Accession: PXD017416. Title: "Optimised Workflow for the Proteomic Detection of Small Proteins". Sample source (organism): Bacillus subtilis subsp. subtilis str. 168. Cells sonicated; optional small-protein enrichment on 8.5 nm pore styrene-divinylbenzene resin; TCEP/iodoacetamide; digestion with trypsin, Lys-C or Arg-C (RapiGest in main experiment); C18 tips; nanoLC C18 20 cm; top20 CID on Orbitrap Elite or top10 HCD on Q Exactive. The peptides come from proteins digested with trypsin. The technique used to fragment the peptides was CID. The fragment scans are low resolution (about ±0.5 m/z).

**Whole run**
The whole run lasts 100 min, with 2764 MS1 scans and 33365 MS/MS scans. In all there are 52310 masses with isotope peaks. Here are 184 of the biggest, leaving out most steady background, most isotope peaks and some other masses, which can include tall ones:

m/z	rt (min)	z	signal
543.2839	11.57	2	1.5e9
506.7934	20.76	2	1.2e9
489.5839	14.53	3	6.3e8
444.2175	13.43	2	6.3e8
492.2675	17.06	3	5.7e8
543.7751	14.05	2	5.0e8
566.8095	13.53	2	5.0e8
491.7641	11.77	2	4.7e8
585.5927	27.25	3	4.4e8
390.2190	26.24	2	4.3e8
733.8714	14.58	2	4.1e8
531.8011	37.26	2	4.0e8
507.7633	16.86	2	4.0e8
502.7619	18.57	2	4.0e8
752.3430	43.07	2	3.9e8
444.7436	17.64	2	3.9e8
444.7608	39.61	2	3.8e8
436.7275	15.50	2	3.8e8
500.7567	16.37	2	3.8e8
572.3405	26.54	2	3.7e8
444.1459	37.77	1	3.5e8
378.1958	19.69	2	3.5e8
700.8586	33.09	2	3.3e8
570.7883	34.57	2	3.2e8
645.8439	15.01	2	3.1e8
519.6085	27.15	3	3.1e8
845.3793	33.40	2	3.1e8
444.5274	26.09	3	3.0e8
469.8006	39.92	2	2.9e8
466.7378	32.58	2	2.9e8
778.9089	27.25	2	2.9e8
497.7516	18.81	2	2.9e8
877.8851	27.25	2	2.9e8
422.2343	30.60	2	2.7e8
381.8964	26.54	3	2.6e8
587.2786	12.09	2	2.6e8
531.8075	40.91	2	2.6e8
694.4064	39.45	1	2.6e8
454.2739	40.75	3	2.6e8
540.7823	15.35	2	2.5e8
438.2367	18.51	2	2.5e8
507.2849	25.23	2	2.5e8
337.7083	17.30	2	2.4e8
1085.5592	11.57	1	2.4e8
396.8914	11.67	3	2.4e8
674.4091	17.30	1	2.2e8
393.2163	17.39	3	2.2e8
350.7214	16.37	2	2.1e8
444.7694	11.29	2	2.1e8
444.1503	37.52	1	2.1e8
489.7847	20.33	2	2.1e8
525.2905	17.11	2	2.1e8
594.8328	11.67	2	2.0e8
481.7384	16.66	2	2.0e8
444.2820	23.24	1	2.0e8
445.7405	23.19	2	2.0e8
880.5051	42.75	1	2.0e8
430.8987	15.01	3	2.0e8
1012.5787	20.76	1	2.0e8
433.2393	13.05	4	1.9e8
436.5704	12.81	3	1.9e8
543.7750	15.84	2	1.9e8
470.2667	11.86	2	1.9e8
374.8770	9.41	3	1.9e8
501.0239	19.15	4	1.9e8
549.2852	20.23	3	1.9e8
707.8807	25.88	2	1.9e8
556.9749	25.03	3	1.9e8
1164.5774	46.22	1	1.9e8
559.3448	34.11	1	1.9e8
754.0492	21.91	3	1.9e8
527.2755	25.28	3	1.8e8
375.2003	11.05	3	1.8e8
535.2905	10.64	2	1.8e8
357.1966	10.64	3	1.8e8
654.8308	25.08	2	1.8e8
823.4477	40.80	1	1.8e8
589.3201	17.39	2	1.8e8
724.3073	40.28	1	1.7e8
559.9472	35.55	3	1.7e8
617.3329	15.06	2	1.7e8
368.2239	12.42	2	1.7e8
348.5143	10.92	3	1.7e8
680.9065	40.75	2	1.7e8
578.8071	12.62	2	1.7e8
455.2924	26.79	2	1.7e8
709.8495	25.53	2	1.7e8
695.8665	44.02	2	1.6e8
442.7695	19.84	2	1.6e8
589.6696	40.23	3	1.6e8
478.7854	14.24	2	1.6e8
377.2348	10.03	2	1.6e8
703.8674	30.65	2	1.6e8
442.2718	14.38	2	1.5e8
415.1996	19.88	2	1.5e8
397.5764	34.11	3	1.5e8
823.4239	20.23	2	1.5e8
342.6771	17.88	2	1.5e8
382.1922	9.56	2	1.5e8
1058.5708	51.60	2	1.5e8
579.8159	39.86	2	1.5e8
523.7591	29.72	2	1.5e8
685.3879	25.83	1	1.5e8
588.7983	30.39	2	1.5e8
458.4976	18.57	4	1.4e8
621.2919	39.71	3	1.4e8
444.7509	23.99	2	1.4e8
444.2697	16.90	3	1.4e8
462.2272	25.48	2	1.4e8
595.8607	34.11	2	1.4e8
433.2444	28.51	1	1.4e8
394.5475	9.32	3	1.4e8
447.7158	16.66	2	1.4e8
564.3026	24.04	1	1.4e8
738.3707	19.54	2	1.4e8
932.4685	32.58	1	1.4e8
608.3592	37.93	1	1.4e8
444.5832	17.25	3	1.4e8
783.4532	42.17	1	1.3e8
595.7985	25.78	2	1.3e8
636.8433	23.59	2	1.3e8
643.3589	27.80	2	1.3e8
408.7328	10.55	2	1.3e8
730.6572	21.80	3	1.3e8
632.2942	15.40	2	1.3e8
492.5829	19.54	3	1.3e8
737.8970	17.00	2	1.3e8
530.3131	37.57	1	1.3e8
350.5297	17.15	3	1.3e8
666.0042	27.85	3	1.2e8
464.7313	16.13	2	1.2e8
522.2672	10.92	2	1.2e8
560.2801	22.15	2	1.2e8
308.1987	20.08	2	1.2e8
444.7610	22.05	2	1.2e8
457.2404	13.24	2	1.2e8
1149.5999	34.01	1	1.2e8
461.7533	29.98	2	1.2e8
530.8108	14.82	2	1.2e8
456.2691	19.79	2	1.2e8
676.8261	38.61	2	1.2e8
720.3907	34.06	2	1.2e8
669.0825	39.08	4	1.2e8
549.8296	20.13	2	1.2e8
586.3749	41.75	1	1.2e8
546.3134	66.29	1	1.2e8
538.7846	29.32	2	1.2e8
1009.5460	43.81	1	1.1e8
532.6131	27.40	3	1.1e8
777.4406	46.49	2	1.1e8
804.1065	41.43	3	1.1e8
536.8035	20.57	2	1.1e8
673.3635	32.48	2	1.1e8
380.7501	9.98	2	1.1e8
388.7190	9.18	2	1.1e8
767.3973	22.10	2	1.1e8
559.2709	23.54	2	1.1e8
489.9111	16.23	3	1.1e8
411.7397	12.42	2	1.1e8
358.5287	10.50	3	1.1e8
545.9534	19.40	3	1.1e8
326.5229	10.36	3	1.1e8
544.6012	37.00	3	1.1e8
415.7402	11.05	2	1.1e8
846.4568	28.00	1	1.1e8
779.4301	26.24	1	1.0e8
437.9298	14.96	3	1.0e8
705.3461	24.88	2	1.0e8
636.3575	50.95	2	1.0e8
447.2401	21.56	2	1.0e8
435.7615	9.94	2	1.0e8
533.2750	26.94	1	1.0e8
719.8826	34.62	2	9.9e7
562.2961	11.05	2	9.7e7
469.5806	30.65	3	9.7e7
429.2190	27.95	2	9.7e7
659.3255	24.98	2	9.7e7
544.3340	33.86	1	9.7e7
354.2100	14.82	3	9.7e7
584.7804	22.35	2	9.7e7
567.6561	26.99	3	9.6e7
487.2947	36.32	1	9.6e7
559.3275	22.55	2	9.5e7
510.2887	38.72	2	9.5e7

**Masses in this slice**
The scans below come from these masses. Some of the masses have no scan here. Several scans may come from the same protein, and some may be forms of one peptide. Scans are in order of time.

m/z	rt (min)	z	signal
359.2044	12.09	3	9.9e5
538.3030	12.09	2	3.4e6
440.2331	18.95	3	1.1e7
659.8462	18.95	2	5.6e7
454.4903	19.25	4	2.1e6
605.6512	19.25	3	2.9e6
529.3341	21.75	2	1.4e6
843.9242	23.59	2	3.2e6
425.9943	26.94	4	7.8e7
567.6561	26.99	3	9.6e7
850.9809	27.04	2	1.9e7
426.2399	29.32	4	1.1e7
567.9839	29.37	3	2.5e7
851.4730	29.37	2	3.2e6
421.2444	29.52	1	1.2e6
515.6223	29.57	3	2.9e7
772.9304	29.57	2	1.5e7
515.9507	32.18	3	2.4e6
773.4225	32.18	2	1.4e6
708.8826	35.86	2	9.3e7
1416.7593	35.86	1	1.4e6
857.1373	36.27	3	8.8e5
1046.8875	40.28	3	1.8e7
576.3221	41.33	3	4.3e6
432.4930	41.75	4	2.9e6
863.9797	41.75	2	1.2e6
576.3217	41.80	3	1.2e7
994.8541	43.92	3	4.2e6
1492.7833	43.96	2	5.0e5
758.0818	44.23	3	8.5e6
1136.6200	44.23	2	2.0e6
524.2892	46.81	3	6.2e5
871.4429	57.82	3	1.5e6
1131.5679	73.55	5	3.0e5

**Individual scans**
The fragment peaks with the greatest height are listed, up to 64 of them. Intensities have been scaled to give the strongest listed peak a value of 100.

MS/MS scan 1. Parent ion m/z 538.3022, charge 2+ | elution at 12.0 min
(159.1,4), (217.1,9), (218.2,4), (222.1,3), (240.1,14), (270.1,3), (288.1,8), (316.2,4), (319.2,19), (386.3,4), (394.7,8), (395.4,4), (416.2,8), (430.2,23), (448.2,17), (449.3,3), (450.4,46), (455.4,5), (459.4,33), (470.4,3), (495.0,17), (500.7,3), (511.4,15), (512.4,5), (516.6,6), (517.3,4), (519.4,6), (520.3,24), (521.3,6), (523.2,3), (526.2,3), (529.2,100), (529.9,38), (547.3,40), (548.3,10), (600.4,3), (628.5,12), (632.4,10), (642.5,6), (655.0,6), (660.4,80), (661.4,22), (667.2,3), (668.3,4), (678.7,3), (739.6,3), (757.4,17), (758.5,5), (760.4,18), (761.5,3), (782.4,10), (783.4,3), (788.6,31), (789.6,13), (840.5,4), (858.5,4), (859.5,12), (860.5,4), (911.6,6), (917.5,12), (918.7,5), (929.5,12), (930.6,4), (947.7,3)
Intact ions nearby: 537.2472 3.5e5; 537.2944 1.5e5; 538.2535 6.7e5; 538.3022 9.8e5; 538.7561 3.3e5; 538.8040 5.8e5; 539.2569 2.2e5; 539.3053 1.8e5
Proposed peptides: {"SAEKIVETAK": "99%"}
From: Small ribosomal subunit protein uS10 (rpsJ, P21471)
Assignments: b2 159.1, y2 218.2, b3-H2O 270.1, b3 288.1, y3 319.2, y7++ 394.7, b4 416.2, y4-H2O 430.2, y4 448.2, y4 M+1 449.3, y8-H2O++ 450.4, y8++ 459.4, y9++ 495.0, parent-H2O++ 529.2, y5 547.3, y5 M+1 548.3, a6 600.4, b6 628.5, y6-H2O 642.5, y6 660.4, y6 M+1 661.4, b7 757.4, b7 M+1 758.5, y7 788.6, y7 M+1 789.6, b8-H2O 840.5, b8 858.5, b9-H2O 911.6, y8 917.5, y8 M+1 918.7, b9 929.5, b9 M+1 930.6

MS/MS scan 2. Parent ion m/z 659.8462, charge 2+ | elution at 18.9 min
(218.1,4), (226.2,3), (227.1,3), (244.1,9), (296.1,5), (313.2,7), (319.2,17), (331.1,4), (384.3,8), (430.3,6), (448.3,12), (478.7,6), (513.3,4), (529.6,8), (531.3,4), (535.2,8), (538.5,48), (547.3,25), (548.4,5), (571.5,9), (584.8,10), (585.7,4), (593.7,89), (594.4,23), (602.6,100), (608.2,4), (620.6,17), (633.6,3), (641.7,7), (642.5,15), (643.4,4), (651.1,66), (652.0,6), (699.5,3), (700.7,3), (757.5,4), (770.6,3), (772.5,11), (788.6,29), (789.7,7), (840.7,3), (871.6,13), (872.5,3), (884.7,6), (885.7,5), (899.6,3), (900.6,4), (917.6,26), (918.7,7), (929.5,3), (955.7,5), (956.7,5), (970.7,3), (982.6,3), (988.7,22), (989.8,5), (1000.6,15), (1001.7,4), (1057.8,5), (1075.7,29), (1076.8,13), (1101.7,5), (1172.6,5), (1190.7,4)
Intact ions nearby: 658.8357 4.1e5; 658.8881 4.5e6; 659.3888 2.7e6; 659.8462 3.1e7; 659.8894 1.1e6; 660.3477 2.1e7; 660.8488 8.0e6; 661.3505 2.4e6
Relative to scan 1, the neutral mass is about 243.09 Da heavier. The peaks in common include scan 1's y2, y3, y4, y5, y7 and y8. Moved by the same mass: that scan's b3 to 531.3 (b5 here), b6 to 871.6 (b8 here), b7 to 1000.6 (b9 here), b8 to 1101.7 (b10 here), b9 to 1172.6 (b11 here).
Proposed peptides: {"DQSAEKIVETAK": "99%"}
From: Small ribosomal subunit protein uS10 (rpsJ, P21471)
Assignments: y2 218.1, b2-H2O 226.2, b2 244.1, b3-H2O 313.2, y3 319.2, b3 331.1, b4-H2O 384.3, y4-H2O 430.3, y4 448.3, b5-H2O 513.3, b5 531.3, y10++ 538.5, y5 547.3, y5 M+1 548.4, y11-H2O++ 593.7, y11++ 602.6, parent-H2O++ 651.1, y7-H2O 770.6, b7 772.5, y7 788.6, y7 M+1 789.7, b8 871.6, b8 M+1 872.5, y8-H2O 899.6, y8-NH3 900.6, y8 917.6, y8 M+1 918.7, b9-H2O 982.6, y9 988.7, y9 M+1 989.8, b9 1000.6, b9 M+1 1001.7, y10 1075.7, y10 M+1 1076.8, b10 1101.7, b11 1172.6

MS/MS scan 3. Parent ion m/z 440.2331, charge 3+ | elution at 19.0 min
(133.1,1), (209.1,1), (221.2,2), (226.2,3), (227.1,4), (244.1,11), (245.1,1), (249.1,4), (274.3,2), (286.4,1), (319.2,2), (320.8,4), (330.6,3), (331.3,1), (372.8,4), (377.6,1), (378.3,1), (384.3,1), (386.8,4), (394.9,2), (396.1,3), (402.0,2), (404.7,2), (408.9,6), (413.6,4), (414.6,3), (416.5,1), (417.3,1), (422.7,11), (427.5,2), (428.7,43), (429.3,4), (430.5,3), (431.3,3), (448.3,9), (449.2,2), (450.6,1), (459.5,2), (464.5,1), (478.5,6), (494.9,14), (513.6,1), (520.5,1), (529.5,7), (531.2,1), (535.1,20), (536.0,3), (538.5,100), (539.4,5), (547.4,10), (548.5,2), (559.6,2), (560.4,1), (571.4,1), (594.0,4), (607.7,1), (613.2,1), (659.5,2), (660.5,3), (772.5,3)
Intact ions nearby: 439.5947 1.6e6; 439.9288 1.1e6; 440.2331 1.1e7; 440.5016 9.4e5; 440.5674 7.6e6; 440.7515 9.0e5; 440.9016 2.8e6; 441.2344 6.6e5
Same neutral mass as scan 2, in a different charge state and at about the same time. Recurring here: that scan's b2, b7, y4, y5 and y10++.
Proposed peptides: {"DQSAEKIVETAK": "99%"}
From: Small ribosomal subunit protein uS10 (rpsJ, P21471)
Assignments: b2-H2O 226.2, b2-NH3 227.1, b2 244.1, b7++ 386.8, y4 448.3, y4 M+1 449.2, y8++ 459.5, y9++ 494.9, y10++ 538.5, y5 547.4, y5 M+1 548.5, b6 659.5, y6 660.5, b7 772.5

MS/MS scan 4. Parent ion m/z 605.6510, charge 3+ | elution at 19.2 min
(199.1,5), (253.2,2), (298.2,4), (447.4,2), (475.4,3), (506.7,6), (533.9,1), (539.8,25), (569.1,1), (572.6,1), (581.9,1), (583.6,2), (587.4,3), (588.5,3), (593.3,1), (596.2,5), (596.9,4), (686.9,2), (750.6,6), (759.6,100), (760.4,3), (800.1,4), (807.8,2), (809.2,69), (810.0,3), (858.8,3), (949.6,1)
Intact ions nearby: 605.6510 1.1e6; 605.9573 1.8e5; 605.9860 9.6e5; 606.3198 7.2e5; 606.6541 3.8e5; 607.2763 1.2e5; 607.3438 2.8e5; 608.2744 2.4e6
Proposed peptides: {"VVVPEEEETDIKN[+0.9840]GKK": "85%"}
From: Transcription termination/antitermination protein NusG (nusG, Q06795)
Assignments: b2 199.1, b3 298.2, y14+++ 539.8, y13-H2O++ 750.6, y13++ 759.6, y14-H2O++ 800.1, y14++ 809.2, y15++ 858.8

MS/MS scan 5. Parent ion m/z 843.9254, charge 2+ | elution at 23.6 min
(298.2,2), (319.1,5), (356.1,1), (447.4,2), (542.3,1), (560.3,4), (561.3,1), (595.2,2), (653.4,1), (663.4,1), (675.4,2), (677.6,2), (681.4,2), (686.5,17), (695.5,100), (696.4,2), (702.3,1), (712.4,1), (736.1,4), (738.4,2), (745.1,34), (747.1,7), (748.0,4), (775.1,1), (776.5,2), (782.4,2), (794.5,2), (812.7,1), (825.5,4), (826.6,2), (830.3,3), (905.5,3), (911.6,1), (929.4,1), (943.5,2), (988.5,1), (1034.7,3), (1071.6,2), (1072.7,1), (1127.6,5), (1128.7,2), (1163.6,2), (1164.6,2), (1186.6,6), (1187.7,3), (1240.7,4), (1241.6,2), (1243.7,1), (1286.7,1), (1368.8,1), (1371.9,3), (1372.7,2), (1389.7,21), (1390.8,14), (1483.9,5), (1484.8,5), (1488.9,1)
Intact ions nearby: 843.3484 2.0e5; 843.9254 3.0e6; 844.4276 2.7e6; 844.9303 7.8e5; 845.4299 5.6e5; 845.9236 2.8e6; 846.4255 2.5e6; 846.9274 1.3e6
Proposed peptides: {"VVVPEEEETDIKN[+0.9840]GK": "98%"}
From: Transcription termination/antitermination protein NusG (nusG, Q06795)
Assignments: y3 319.1, y5 560.3, y5 M+1 561.3, y12-H2O++ 686.5, y12++ 695.5, y13-H2O++ 736.1, y13++ 745.1, y8 905.5, y9 1034.7, b10 1127.6, b10 M+1 1128.7, y10 1163.6, y10 M+1 1164.6, b11 1240.7, b11 M+1 1241.6, y12-H2O 1371.9, y12 1389.7, y12 M+1 1390.8, b13 1483.9, b13 M+1 1484.8

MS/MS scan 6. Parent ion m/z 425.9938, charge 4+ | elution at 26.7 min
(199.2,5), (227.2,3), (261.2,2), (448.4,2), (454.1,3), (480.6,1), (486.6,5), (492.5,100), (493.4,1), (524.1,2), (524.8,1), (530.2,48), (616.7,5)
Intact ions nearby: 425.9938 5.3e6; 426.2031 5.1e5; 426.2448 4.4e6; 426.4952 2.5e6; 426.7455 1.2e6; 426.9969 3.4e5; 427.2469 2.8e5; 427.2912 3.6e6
Proposed peptides: {"ILDQSAEKIVETAKR": "90%"}
From: Small ribosomal subunit protein uS10 (rpsJ, P21471)
Assignments: a2 199.2, b2 227.2, y12+++ 454.1, y13+++ 492.5, y14+++ 530.2, y11++ 616.7

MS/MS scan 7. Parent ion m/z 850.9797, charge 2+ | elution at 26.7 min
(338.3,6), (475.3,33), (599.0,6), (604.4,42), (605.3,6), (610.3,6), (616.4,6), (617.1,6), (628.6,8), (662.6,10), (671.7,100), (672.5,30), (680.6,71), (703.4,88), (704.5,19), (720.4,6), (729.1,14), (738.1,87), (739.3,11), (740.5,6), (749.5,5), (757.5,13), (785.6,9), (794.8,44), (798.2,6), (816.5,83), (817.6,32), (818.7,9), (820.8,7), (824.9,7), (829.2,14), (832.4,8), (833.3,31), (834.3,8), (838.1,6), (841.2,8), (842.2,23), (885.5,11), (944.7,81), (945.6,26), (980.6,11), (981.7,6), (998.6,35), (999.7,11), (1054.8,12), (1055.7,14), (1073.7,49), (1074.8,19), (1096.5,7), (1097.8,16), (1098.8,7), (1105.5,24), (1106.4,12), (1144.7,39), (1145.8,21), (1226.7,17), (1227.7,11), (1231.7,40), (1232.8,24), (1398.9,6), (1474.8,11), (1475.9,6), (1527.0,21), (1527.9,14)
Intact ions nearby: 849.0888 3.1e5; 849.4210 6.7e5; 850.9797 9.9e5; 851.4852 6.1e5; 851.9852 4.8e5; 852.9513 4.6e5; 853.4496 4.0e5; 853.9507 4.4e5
Proposed peptides: {"ILDQSAEKIVETAKR": "99%"}
From: Small ribosomal subunit protein uS10 (rpsJ, P21471)
Assignments: y4 475.3, y5 604.4, y5 M+1 605.3, b6-H2O 610.3, y11++ 616.4, y12++ 680.6, y6 703.4, y6 M+1 704.5, y13-H2O++ 729.1, y13++ 738.1, b7 757.5, y14-H2O++ 785.6, y14++ 794.8, y7 816.5, y7 M+1 817.6, parent-H2O++ 842.2, b8 885.5, y8 944.7, y8 M+1 945.6, b9-H2O 980.6, b9 998.6, b9 M+1 999.7, y9-H2O 1055.7, y9 1073.7, y9 M+1 1074.8, y10 1144.7, y10 M+1 1145.8, b11 1226.7, b11 M+1 1227.7, y11 1231.7, y11 M+1 1232.8, b13 1398.9, y13 1474.8, y13 M+1 1475.9, b14 1527.0, b14 M+1 1527.9

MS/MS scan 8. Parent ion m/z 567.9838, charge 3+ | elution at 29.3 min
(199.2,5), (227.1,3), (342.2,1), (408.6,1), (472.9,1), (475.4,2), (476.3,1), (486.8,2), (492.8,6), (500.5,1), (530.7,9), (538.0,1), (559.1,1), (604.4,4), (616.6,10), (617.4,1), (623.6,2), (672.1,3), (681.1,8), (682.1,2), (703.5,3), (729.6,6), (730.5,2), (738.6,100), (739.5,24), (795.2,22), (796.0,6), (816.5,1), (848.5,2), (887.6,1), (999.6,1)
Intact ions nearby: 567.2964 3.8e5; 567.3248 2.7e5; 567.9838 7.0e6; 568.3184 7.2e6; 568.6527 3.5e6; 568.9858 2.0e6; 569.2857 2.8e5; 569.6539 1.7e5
Relative to scan 6, the neutral mass is about 0.98 Da heavier. Shared peaks include that scan's y11++, y13+++ and y14+++.
Proposed peptides: {"ILDQ[+0.9840]SAEKIVETAKR": "90%"}
From: Small ribosomal subunit protein uS10 (rpsJ, P21471)
Assignments: a2 199.2, y4 475.4, y4 M+1 476.3, y13+++ 492.8, y14+++ 530.7, y5 604.4, y11++ 616.6, y12-H2O++ 672.1, y12++ 681.1, y6 703.5, y13-H2O++ 729.6, y13++ 738.6, y14++ 795.2, y7 816.5, b9 999.6

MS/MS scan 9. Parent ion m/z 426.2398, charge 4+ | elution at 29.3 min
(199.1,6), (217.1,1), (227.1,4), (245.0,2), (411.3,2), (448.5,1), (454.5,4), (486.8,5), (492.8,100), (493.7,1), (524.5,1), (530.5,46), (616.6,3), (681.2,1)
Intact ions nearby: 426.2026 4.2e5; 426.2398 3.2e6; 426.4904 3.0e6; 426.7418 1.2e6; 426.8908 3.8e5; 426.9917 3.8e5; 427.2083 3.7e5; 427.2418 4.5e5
Proposed peptides: {"ILDQSAEKIVETAKR at M+1": "45%", "ILDQ[+0.9840]SAEKIVETAKR": "15%"}
Deamidation and a 13C precursor both add about 1 Da.
From: Small ribosomal subunit protein uS10 (rpsJ, P21471), if the peptide is right
Assignments (best match): a2 199.1, b2 227.1, y11+++ 411.3, y11++ 616.6

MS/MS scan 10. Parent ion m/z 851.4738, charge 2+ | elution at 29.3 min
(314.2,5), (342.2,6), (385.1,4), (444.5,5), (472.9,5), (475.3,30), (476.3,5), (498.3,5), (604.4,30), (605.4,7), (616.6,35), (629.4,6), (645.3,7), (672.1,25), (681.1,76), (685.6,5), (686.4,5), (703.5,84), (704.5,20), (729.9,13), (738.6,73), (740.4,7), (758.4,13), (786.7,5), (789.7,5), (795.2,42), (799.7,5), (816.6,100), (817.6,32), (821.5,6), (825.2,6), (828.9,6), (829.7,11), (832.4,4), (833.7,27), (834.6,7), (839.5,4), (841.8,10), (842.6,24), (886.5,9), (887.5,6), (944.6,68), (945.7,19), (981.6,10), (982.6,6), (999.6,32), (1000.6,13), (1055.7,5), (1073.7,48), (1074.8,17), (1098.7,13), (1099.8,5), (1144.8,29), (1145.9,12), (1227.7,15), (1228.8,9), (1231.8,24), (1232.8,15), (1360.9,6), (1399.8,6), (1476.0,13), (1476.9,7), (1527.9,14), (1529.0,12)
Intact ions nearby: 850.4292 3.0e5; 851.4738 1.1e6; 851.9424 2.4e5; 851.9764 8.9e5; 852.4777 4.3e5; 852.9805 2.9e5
The same neutral mass as scan 8, at another charge and at about the same time. The peaks in common include scan 8's y4, y5, y6, y7, y11++, y12++, y13++ and y14++.
Proposed peptides: {"ILDQ[+0.9840]SAEKIVETAKR": "98%"}
From: Small ribosomal subunit protein uS10 (rpsJ, P21471)
Assignments: a3 314.2, b3 342.2, y8++ 472.9, y4 475.3, y4 M+1 476.3, y5 604.4, y5 M+1 605.4, y11++ 616.6, b6 629.4, y12-H2O++ 672.1, y12++ 681.1, y6-H2O 685.6, y6-NH3 686.4, y6 703.5, y6 M+1 704.5, y13++ 738.6, b7-H2O 740.4, b7 758.4, y14++ 795.2, y7-NH3 799.7, y7 816.6, y7 M+1 817.6, parent-H2O++ 842.6, b8 886.5, b8 M+1 887.5, y8 944.6, y8 M+1 945.7, b9-H2O 981.6, b9 999.6, b9 M+1 1000.6, y9-H2O 1055.7, y9 1073.7, y9 M+1 1074.8, b10 1098.7, b10 M+1 1099.8, y10 1144.8, y10 M+1 1145.9, b11 1227.7, b11 M+1 1228.8, y11 1231.8, y11 M+1 1232.8, y12 1360.9, b13 1399.8, y13 1476.0, y13 M+1 1476.9, b14 1527.9, b14 M+1 1529.0

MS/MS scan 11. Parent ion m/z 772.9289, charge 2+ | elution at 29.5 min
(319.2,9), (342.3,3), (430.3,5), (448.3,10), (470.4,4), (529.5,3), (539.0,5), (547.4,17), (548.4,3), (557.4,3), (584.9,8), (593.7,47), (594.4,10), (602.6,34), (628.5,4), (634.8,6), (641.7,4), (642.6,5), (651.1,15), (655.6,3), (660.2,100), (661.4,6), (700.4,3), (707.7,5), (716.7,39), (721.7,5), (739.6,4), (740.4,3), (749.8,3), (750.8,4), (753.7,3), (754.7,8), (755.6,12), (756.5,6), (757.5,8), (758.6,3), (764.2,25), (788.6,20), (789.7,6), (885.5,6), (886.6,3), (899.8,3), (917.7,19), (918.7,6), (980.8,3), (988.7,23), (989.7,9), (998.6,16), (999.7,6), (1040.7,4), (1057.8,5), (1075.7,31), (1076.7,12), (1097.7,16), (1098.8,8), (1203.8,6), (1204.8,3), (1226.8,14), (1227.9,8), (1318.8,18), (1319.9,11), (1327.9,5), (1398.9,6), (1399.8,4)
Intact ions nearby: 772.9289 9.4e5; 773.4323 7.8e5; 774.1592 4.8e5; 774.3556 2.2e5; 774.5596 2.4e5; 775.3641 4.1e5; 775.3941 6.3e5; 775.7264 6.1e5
Against scan 7, this peptide measures about 156.10 Da lighter. The peaks in common include that scan's b7, b8, b9, b11 and b13. Shifted by that mass: scan 7's y4 to 319.2 (y3 here), y5 to 448.3 (y4 here), y6 to 547.4 (y5 here), y8 to 788.6 (y7 here), y9 to 917.7 (y8 here).
Proposed peptides: {"ILDQSAEKIVETAK": "99%"}
From: Small ribosomal subunit protein uS10 (rpsJ, P21471)
Assignments: y3 319.2, b3 342.3, y4-H2O 430.3, y4 448.3, b4 470.4, y5 547.4, y5 M+1 548.4, b5 557.4, y11++ 602.6, b6 628.5, y12-H2O++ 651.1, y12++ 660.2, y13++ 716.7, b7-H2O 739.6, b7 757.5, b7 M+1 758.6, parent-H2O++ 764.2, y7 788.6, y7 M+1 789.7, b8 885.5, b8 M+1 886.6, y8 917.7, y8 M+1 918.7, b9-H2O 980.8, y9 988.7, y9 M+1 989.7, b9 998.6, b9 M+1 999.7, y10-H2O 1057.8, y10 1075.7, y10 M+1 1076.7, b10 1097.7, b10 M+1 1098.8, y11 1203.8, y11 M+1 1204.8, b11 1226.8, b11 M+1 1227.9, y12 1318.8, y12 M+1 1319.9, b12 1327.9, b13 1398.9, b13 M+1 1399.8

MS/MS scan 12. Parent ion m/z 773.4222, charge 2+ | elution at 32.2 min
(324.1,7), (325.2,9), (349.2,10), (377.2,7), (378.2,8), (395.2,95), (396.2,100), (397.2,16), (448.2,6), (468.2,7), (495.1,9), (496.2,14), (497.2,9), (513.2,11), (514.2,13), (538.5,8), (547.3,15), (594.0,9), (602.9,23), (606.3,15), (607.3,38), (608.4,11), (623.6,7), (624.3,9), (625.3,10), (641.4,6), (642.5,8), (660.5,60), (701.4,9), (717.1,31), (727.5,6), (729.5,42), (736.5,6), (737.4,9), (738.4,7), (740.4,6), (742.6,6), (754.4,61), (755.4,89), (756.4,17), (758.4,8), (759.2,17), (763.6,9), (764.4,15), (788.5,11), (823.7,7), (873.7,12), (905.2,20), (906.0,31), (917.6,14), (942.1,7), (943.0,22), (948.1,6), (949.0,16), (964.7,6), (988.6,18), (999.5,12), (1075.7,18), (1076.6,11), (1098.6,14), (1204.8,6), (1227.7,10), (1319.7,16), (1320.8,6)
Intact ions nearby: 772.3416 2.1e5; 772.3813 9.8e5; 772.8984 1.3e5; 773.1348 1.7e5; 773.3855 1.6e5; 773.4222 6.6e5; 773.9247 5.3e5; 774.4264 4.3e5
Relative to scan 11, the neutral mass is about 0.99 Da heavier. Shared peaks include scan 11's y4, y5, y7, y8, y9, y10, y11++ and y13++.
Proposed peptides: {"ILDQ[+0.9840]SAEKIVETAK": "99%"}
From: Small ribosomal subunit protein uS10 (rpsJ, P21471)
Assignments: b3-H2O 324.1, y7++ 395.2, y4 448.2, y9++ 495.1, y10++ 538.5, y5 547.3, y11-H2O++ 594.0, y11++ 602.9, y6-H2O 642.5, y6 660.5, y13++ 717.1, b7-H2O 740.4, b7 758.4, parent-H2O++ 764.4, y7 788.5, y8 917.6, y9 988.6, b9 999.5, y10 1075.7, y10 M+1 1076.6, b10 1098.6, y11 1204.8, b11 1227.7, y12 1319.7, y12 M+1 1320.8

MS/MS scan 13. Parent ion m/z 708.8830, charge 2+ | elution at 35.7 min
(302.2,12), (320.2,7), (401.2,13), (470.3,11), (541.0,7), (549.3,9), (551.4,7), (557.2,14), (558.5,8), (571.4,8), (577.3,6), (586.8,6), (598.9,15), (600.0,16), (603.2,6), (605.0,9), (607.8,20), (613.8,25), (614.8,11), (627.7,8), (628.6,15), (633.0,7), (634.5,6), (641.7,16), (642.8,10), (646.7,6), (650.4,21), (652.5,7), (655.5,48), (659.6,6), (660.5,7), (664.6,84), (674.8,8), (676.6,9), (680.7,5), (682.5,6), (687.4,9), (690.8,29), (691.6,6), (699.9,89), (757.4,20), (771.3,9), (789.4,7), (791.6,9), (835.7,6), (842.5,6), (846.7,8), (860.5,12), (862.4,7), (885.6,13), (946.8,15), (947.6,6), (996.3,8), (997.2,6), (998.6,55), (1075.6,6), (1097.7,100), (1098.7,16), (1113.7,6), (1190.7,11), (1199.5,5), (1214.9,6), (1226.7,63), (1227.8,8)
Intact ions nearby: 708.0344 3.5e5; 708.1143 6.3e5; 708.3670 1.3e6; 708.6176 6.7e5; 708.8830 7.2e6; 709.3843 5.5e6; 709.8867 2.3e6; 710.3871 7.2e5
Compared with scan 11, this peptide measures about 128.09 Da lighter. Shared peaks include scan 11's b4, b5, b7, b8, b9, b10 and b11. Shifted by that mass: that scan's y4 to 320.2 (y3 here), y7 to 660.5 (y6 here), y8 to 789.4 (y7 here), y9 to 860.5 (y8 here), y11 to 1075.6 (y10 here).
Proposed peptides: {"ILDQSAEKIVETA": "99%"}
From: Small ribosomal subunit protein uS10 (rpsJ, P21471)
Assignments: y3-H2O 302.2, y3 320.2, y4-H2O 401.2, b4 470.3, b5 557.2, y12++ 652.5, b12-H2O++ 655.5, y6 660.5, b12++ 664.6, parent-H2O++ 699.9, b7 757.4, y7 789.4, y8-H2O 842.5, y8 860.5, b8 885.6, b9 998.6, y10 1075.6, b10 1097.7, b10 M+1 1098.7, y11 1190.7, b11 1226.7, b11 M+1 1227.8

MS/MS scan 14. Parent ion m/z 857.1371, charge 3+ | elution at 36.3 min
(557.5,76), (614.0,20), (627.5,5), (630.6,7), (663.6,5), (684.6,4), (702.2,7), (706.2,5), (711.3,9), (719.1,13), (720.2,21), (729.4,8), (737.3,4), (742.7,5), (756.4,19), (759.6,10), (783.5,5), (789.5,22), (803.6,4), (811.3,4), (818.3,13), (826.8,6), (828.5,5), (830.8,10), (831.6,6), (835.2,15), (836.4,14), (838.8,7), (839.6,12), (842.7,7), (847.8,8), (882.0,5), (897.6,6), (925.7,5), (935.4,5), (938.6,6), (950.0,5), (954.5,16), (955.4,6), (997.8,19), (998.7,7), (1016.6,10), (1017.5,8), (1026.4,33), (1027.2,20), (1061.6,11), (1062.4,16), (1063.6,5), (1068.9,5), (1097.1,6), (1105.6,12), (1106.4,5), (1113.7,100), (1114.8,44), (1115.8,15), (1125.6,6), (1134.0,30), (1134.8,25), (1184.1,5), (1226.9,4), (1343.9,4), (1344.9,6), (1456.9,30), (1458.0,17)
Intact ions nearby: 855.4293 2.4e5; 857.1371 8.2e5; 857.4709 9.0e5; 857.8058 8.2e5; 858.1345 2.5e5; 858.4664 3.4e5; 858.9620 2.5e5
Proposed peptides: {"GFVGSAGSGSKPTPLLPGEAETILKR": "99%"}
From: Transcription termination/antitermination protein NusG (nusG, Q06795)
Assignments: y10++ 557.5, y11++ 614.0, y5 630.6, y13++ 719.1, b16-H2O++ or b9 720.2, y23+++ 756.4, y6 759.6, b10-H2O or y24+++ 789.5, y15++ 818.3, y7 830.8, y7 M+1 831.6, y17++ 925.7, b11 935.4, y18++ 954.5, y19++ 997.8, y9 1016.6, y9 M+1 1017.5, y20++ 1026.4, y21++ 1061.6, y22++ or a13 1105.6, y10 1113.7, y10 M+1 1114.8, y23++ 1134.0, y11 1226.9, b15 1343.9, b16 1456.9, b16 M+1 1458.0

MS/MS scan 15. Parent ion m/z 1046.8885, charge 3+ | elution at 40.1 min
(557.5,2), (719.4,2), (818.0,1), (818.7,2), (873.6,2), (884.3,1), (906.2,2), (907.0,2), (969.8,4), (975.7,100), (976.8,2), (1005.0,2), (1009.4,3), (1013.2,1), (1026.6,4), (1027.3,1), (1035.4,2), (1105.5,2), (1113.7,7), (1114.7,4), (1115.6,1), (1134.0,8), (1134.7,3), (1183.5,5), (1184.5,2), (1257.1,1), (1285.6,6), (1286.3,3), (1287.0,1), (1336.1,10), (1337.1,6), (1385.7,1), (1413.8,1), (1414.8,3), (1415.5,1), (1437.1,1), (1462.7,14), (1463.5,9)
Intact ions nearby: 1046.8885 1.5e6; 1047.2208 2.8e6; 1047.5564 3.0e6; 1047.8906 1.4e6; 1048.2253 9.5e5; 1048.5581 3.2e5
Against scan 14, this peptide measures about 569.25 Da heavier. The peaks in common include scan 14's y10, y10++, y20++ and y23++.
Proposed peptides: {"NTPGVTGFVGSAGSGSKPTPLLPGEAETILKR": "90%"}
From: Transcription termination/antitermination protein NusG (nusG, Q06795)
Assignments: y10++ 557.5, y20++ 1026.6, y10 1113.7, y10 M+1 1114.7, y23++ 1134.0, y24++ 1183.5, y26++ 1285.6, y27++ 1336.1, y30++ 1462.7

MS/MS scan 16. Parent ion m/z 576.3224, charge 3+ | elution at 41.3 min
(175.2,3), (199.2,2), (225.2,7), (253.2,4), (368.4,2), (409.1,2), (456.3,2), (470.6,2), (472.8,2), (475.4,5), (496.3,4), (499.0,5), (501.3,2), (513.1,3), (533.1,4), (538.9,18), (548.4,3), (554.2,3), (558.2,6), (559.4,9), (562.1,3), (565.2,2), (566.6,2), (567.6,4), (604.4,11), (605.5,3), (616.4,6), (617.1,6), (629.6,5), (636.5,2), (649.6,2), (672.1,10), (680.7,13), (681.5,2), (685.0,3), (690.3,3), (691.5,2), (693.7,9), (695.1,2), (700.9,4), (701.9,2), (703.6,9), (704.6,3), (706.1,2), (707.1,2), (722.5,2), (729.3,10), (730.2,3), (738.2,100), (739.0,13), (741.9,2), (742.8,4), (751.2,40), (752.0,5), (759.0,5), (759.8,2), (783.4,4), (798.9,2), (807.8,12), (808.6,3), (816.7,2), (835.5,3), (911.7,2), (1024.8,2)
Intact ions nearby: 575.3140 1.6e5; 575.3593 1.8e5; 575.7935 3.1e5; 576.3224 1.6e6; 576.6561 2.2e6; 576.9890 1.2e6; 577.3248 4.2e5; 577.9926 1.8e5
Compared with scan 7, this peptide measures about 26.00 Da heavier. Recurring here: scan 7's y4, y5, y6, y7, y11++, y12++ and y13++. Moved by the same mass: scan 7's b7 to 783.4, b8 to 911.7, b9 to 1024.8.
Proposed peptides: {"[+26.0157]-ILDQSAEKIVETAKR": "75%"}
From: Small ribosomal subunit protein uS10 (rpsJ, P21471), if the peptide is right
Assignments: y1 175.2, a2 225.2, b2 253.2, b3 368.4, b8++ 456.3, y8++ 472.8, y4 475.4, b4 496.3, y5 604.4, y5 M+1 605.5, y11++ 616.4, y12++ 680.7, y6 703.6, y6 M+1 704.6, y13-H2O++ or y13-NH3++ 729.3, y13++ 738.2, b7 783.4, y7 816.7, b8 911.7, b9 1024.8

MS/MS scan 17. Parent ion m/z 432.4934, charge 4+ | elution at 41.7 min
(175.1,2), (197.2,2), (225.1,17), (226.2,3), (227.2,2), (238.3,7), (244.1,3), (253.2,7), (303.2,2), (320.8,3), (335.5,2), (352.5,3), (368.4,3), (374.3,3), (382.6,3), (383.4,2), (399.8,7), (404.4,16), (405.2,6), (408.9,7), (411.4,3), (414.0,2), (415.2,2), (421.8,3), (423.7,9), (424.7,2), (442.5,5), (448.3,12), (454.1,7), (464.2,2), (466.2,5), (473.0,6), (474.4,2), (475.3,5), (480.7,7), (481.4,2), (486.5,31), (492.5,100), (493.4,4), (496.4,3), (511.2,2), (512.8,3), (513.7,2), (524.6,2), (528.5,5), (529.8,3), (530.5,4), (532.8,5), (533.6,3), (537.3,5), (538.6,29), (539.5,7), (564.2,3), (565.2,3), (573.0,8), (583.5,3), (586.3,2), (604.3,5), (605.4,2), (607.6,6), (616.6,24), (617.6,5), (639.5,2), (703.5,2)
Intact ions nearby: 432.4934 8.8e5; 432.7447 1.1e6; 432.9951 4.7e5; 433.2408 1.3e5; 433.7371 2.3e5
Relative to scan 6, the neutral mass is about 26.00 Da heavier. The peaks in common include that scan's y11++ and y13+++. Moved by the same mass: that scan's b2 to 253.2.
Proposed peptides: {"[+26.0157]-ILDQSAEKIVETAKR": "85%"}
From: Small ribosomal subunit protein uS10 (rpsJ, P21471)
Assignments: a2 225.1, b2 253.2, y2 303.2, b3 368.4, y3 374.3, y4 475.3, y13-H2O+++ 486.5, y13+++ 492.5, b4 496.4, y5 604.3, y5 M+1 605.4, y11++ 616.6

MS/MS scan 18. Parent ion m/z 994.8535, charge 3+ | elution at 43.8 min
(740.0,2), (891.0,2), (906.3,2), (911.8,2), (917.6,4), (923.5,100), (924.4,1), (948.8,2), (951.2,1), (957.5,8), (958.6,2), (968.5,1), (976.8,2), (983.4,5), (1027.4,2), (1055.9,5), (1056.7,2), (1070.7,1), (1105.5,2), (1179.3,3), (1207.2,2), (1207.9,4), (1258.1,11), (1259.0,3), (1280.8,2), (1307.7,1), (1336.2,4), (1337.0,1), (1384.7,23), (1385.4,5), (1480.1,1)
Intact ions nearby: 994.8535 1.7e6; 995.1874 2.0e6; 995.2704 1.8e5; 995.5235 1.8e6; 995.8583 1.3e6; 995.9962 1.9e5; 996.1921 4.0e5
Relative to scan 15, this peptide measures about 156.10 Da lighter. Moved by the same mass, divided by the ion's charge: scan 15's y23++ to 1055.9 (y22++ here), y26++ to 1207.2 (y25++ here), y27++ to 1258.1 (y26++ here), y30++ to 1384.7 (y29++ here).
Proposed peptides: {"NTPGVTGFVGSAGSGSKPTPLLPGEAETILK": "90%"}
From: Transcription termination/antitermination protein NusG (nusG, Q06795)
Assignments: y29+++ 923.5, y20++ 983.4, y22++ 1055.9, y25++ 1207.2, y26++ 1258.1, y28++ 1336.2, y29++ 1384.7

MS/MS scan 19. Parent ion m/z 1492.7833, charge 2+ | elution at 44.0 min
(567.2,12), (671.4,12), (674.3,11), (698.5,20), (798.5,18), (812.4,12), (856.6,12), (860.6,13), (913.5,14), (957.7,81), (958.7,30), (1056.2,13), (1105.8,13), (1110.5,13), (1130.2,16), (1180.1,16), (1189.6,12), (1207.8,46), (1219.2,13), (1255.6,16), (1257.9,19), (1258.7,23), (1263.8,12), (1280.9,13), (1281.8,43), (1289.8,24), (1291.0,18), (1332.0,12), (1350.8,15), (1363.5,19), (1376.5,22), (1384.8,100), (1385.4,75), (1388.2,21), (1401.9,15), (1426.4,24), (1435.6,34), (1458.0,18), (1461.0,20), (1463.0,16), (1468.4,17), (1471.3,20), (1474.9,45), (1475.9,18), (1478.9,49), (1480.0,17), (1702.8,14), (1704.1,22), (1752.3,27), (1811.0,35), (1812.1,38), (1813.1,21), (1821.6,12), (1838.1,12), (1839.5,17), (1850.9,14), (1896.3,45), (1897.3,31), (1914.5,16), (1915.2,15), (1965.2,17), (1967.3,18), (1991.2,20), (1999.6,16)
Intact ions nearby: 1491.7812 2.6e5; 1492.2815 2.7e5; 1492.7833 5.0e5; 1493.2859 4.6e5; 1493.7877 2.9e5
Proposed peptides: {"NTPGVTGFVGSAGSGSKPTPLLPGEAETILK at M+2": "80%", "N[+0.9840]TPGVTGFVGSAGSGSKPTPLLPGEAETILK at M+1": "10%"}
Deamidation and a 13C precursor both add about 1 Da.
From: Transcription termination/antitermination protein NusG (nusG, Q06795)
Assignments (best match): y6 674.3, b9-NH3 856.6, y8 860.6, b10-NH3 913.5, y9 957.7, y9 M+1 958.7, y26++ 1257.9, y12-NH3 1263.8, y12 1280.9, b15 1289.8, y14-H2O 1461.0, y14 1478.9, y14 M+1 1480.0, b19 1702.8, y18 1838.1

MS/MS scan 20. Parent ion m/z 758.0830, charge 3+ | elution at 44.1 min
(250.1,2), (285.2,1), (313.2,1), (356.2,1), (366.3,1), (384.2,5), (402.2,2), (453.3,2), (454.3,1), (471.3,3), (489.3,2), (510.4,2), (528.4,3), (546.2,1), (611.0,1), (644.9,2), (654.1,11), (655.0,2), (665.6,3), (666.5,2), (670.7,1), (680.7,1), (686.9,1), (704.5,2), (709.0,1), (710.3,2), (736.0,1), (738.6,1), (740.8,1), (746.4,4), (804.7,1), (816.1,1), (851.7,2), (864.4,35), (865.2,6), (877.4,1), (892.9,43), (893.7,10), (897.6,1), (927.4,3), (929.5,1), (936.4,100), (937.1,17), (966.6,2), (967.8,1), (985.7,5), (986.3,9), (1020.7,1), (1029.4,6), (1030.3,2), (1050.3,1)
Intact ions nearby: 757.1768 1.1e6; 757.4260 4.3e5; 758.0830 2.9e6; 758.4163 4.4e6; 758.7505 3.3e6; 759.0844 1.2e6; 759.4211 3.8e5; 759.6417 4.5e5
Proposed peptides: {"SGASVSGPIPLPTEKSVYTILR": "90%"}
From: Small ribosomal subunit protein uS10 (rpsJ, P21471)
Assignments: b6-H2O 471.3, b7-H2O 528.4, y11-H2O++ 644.9, y11++ 654.1, y5 665.6, y5 M+1 666.5, y15++ 864.4, y16++ 892.9, y17++ or b19++ 936.4, b11 966.6, b11 M+1 967.8, y18++ 985.7, y19++ 1029.4

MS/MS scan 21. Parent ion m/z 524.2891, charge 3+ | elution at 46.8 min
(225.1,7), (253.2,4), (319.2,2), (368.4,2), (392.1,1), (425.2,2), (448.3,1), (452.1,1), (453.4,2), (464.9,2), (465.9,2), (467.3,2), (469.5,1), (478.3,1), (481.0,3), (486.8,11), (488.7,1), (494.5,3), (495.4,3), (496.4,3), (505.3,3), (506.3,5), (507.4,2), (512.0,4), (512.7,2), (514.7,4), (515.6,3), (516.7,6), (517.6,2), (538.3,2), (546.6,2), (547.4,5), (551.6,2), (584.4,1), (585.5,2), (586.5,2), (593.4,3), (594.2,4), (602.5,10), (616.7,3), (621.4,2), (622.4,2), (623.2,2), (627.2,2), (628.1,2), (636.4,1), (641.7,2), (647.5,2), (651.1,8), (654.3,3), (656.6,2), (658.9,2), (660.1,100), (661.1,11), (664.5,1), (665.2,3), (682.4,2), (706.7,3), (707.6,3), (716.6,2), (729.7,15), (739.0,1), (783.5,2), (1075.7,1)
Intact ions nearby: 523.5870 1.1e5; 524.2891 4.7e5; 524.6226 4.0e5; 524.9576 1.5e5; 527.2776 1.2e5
Relative to scan 11, this peptide measures about 26.00 Da heavier. Shared peaks include that scan's y5, y11++, y12++ and y13++. Shifted by that mass: scan 11's b3 to 368.4, b6 to 654.3.
Proposed peptides: {"[+26.0157]-ILDQSAEKIVETAK": "85%"}
From: Small ribosomal subunit protein uS10 (rpsJ, P21471)
Assignments: b2 253.2, b3 368.4, y5 547.4, y11-H2O++ 593.4, y11++ 602.5, b11++ 627.2, b6 654.3, y12++ 660.1, y13++ 716.6

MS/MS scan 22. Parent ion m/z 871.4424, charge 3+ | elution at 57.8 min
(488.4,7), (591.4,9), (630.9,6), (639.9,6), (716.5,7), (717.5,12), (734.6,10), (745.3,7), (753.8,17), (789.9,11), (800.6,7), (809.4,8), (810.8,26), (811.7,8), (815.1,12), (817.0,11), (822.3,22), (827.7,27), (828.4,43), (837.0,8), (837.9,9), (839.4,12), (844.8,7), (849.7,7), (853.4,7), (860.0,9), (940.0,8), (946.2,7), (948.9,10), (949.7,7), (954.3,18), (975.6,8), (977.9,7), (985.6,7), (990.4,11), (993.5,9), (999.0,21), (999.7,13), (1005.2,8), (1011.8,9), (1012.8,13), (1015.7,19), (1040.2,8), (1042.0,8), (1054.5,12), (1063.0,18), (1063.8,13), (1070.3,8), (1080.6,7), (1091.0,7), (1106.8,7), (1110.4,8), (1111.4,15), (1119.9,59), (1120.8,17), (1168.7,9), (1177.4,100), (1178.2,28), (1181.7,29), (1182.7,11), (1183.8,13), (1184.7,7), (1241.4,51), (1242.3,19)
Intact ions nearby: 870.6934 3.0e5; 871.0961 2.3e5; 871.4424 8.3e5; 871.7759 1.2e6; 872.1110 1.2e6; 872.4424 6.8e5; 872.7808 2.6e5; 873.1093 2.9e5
Proposed peptides: {"VFVNMFGRETPVELEFTQIDKL": "99%"}
From: Transcription termination/antitermination protein NusG (nusG, Q06795)
Assignments: y4 488.4, b5 or b10++ 591.4, b11-H2O++ 630.9, b11++ 639.9, y12++ 716.5, y6 717.5, b13++ 753.8, b14++ 810.8, b16++ 948.9, y8-H2O 975.6, y8 993.5, b17++ 999.0, y17++ 1011.8, b18++ 1063.0, b9 1080.6, y9 1106.8, b19++ 1119.9, b20++ 1177.4, b10 1181.7, b10 M+1 1182.7, y20++ 1183.8, b21++ 1241.4

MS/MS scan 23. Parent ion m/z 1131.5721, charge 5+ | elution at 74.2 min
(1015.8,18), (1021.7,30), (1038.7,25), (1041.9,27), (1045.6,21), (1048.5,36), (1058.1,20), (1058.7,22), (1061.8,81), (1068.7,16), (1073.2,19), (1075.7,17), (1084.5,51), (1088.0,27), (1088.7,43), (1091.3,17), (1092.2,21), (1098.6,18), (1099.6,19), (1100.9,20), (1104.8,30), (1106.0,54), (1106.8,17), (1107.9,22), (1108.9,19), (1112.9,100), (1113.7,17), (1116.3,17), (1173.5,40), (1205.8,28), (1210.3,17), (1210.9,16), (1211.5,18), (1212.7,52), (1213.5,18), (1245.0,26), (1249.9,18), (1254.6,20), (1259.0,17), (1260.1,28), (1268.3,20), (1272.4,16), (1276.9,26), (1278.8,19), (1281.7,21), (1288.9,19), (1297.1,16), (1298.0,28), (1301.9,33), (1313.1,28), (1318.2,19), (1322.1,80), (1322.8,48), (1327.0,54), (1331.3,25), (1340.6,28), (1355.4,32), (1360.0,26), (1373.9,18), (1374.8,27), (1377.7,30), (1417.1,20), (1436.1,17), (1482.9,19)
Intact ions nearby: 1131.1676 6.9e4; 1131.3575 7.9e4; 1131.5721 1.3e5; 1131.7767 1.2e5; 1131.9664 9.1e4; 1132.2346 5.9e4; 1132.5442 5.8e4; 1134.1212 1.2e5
Proposed peptides: no peptide assigned

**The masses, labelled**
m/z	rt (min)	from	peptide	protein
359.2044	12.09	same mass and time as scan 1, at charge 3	SAEKIVETAK	rpsJ
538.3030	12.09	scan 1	SAEKIVETAK	rpsJ
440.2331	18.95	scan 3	DQSAEKIVETAK	rpsJ
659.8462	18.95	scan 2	DQSAEKIVETAK	rpsJ
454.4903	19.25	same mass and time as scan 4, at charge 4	VVVPEEEETDIKN[+0.9840]GKK	nusG
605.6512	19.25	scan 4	VVVPEEEETDIKN[+0.9840]GKK	nusG
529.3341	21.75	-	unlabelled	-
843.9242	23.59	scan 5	VVVPEEEETDIKN[+0.9840]GK	nusG
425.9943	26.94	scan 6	ILDQSAEKIVETAKR	rpsJ
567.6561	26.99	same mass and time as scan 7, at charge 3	ILDQSAEKIVETAKR	rpsJ
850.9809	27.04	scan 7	ILDQSAEKIVETAKR	rpsJ
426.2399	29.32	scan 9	ILDQSAEKIVETAKR at M+1 (only a guess)	rpsJ, if the peptide is right
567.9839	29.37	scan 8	ILDQ[+0.9840]SAEKIVETAKR	rpsJ
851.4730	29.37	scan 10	ILDQ[+0.9840]SAEKIVETAKR	rpsJ
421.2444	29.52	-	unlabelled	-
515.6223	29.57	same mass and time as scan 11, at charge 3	ILDQSAEKIVETAK	rpsJ
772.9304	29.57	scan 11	ILDQSAEKIVETAK	rpsJ
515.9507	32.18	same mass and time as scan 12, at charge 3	ILDQ[+0.9840]SAEKIVETAK	rpsJ
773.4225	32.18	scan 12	ILDQ[+0.9840]SAEKIVETAK	rpsJ
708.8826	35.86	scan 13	ILDQSAEKIVETA	rpsJ
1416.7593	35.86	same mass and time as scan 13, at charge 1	ILDQSAEKIVETA	rpsJ
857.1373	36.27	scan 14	GFVGSAGSGSKPTPLLPGEAETILKR	nusG
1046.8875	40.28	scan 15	NTPGVTGFVGSAGSGSKPTPLLPGEAETILKR	nusG
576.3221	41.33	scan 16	[+26.0157]-ILDQSAEKIVETAKR (uncertain)	rpsJ, if the peptide is right
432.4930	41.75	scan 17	[+26.0157]-ILDQSAEKIVETAKR	rpsJ
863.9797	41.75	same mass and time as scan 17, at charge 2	[+26.0157]-ILDQSAEKIVETAKR	rpsJ
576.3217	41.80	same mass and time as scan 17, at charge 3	[+26.0157]-ILDQSAEKIVETAKR	rpsJ
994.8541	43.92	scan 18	NTPGVTGFVGSAGSGSKPTPLLPGEAETILK	nusG
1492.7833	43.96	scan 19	NTPGVTGFVGSAGSGSKPTPLLPGEAETILK at M+2 (uncertain)	nusG
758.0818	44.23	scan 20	SGASVSGPIPLPTEKSVYTILR	rpsJ
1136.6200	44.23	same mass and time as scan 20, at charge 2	SGASVSGPIPLPTEKSVYTILR	rpsJ
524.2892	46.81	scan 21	[+26.0157]-ILDQSAEKIVETAK	rpsJ
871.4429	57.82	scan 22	VFVNMFGRETPVELEFTQIDKL	nusG
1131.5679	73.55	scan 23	unlabelled	-

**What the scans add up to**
- Scans 1, 2, 3, 6, 7, 8, 10, 11, 12, 13, 17, 20 and 21: 6 peptides of Small ribosomal subunit protein uS10 (rpsJ, P21471). These scans cover residues 17-53 of its 102 residues. Scans 9 and 16 may belong here too.
- Scans 4, 5, 14, 15, 18, 19 and 22: 6 peptides of Transcription termination/antitermination protein NusG (nusG, Q06795). These scans cover residues 38-53, 81-112 and 156-177 of its 177 residues.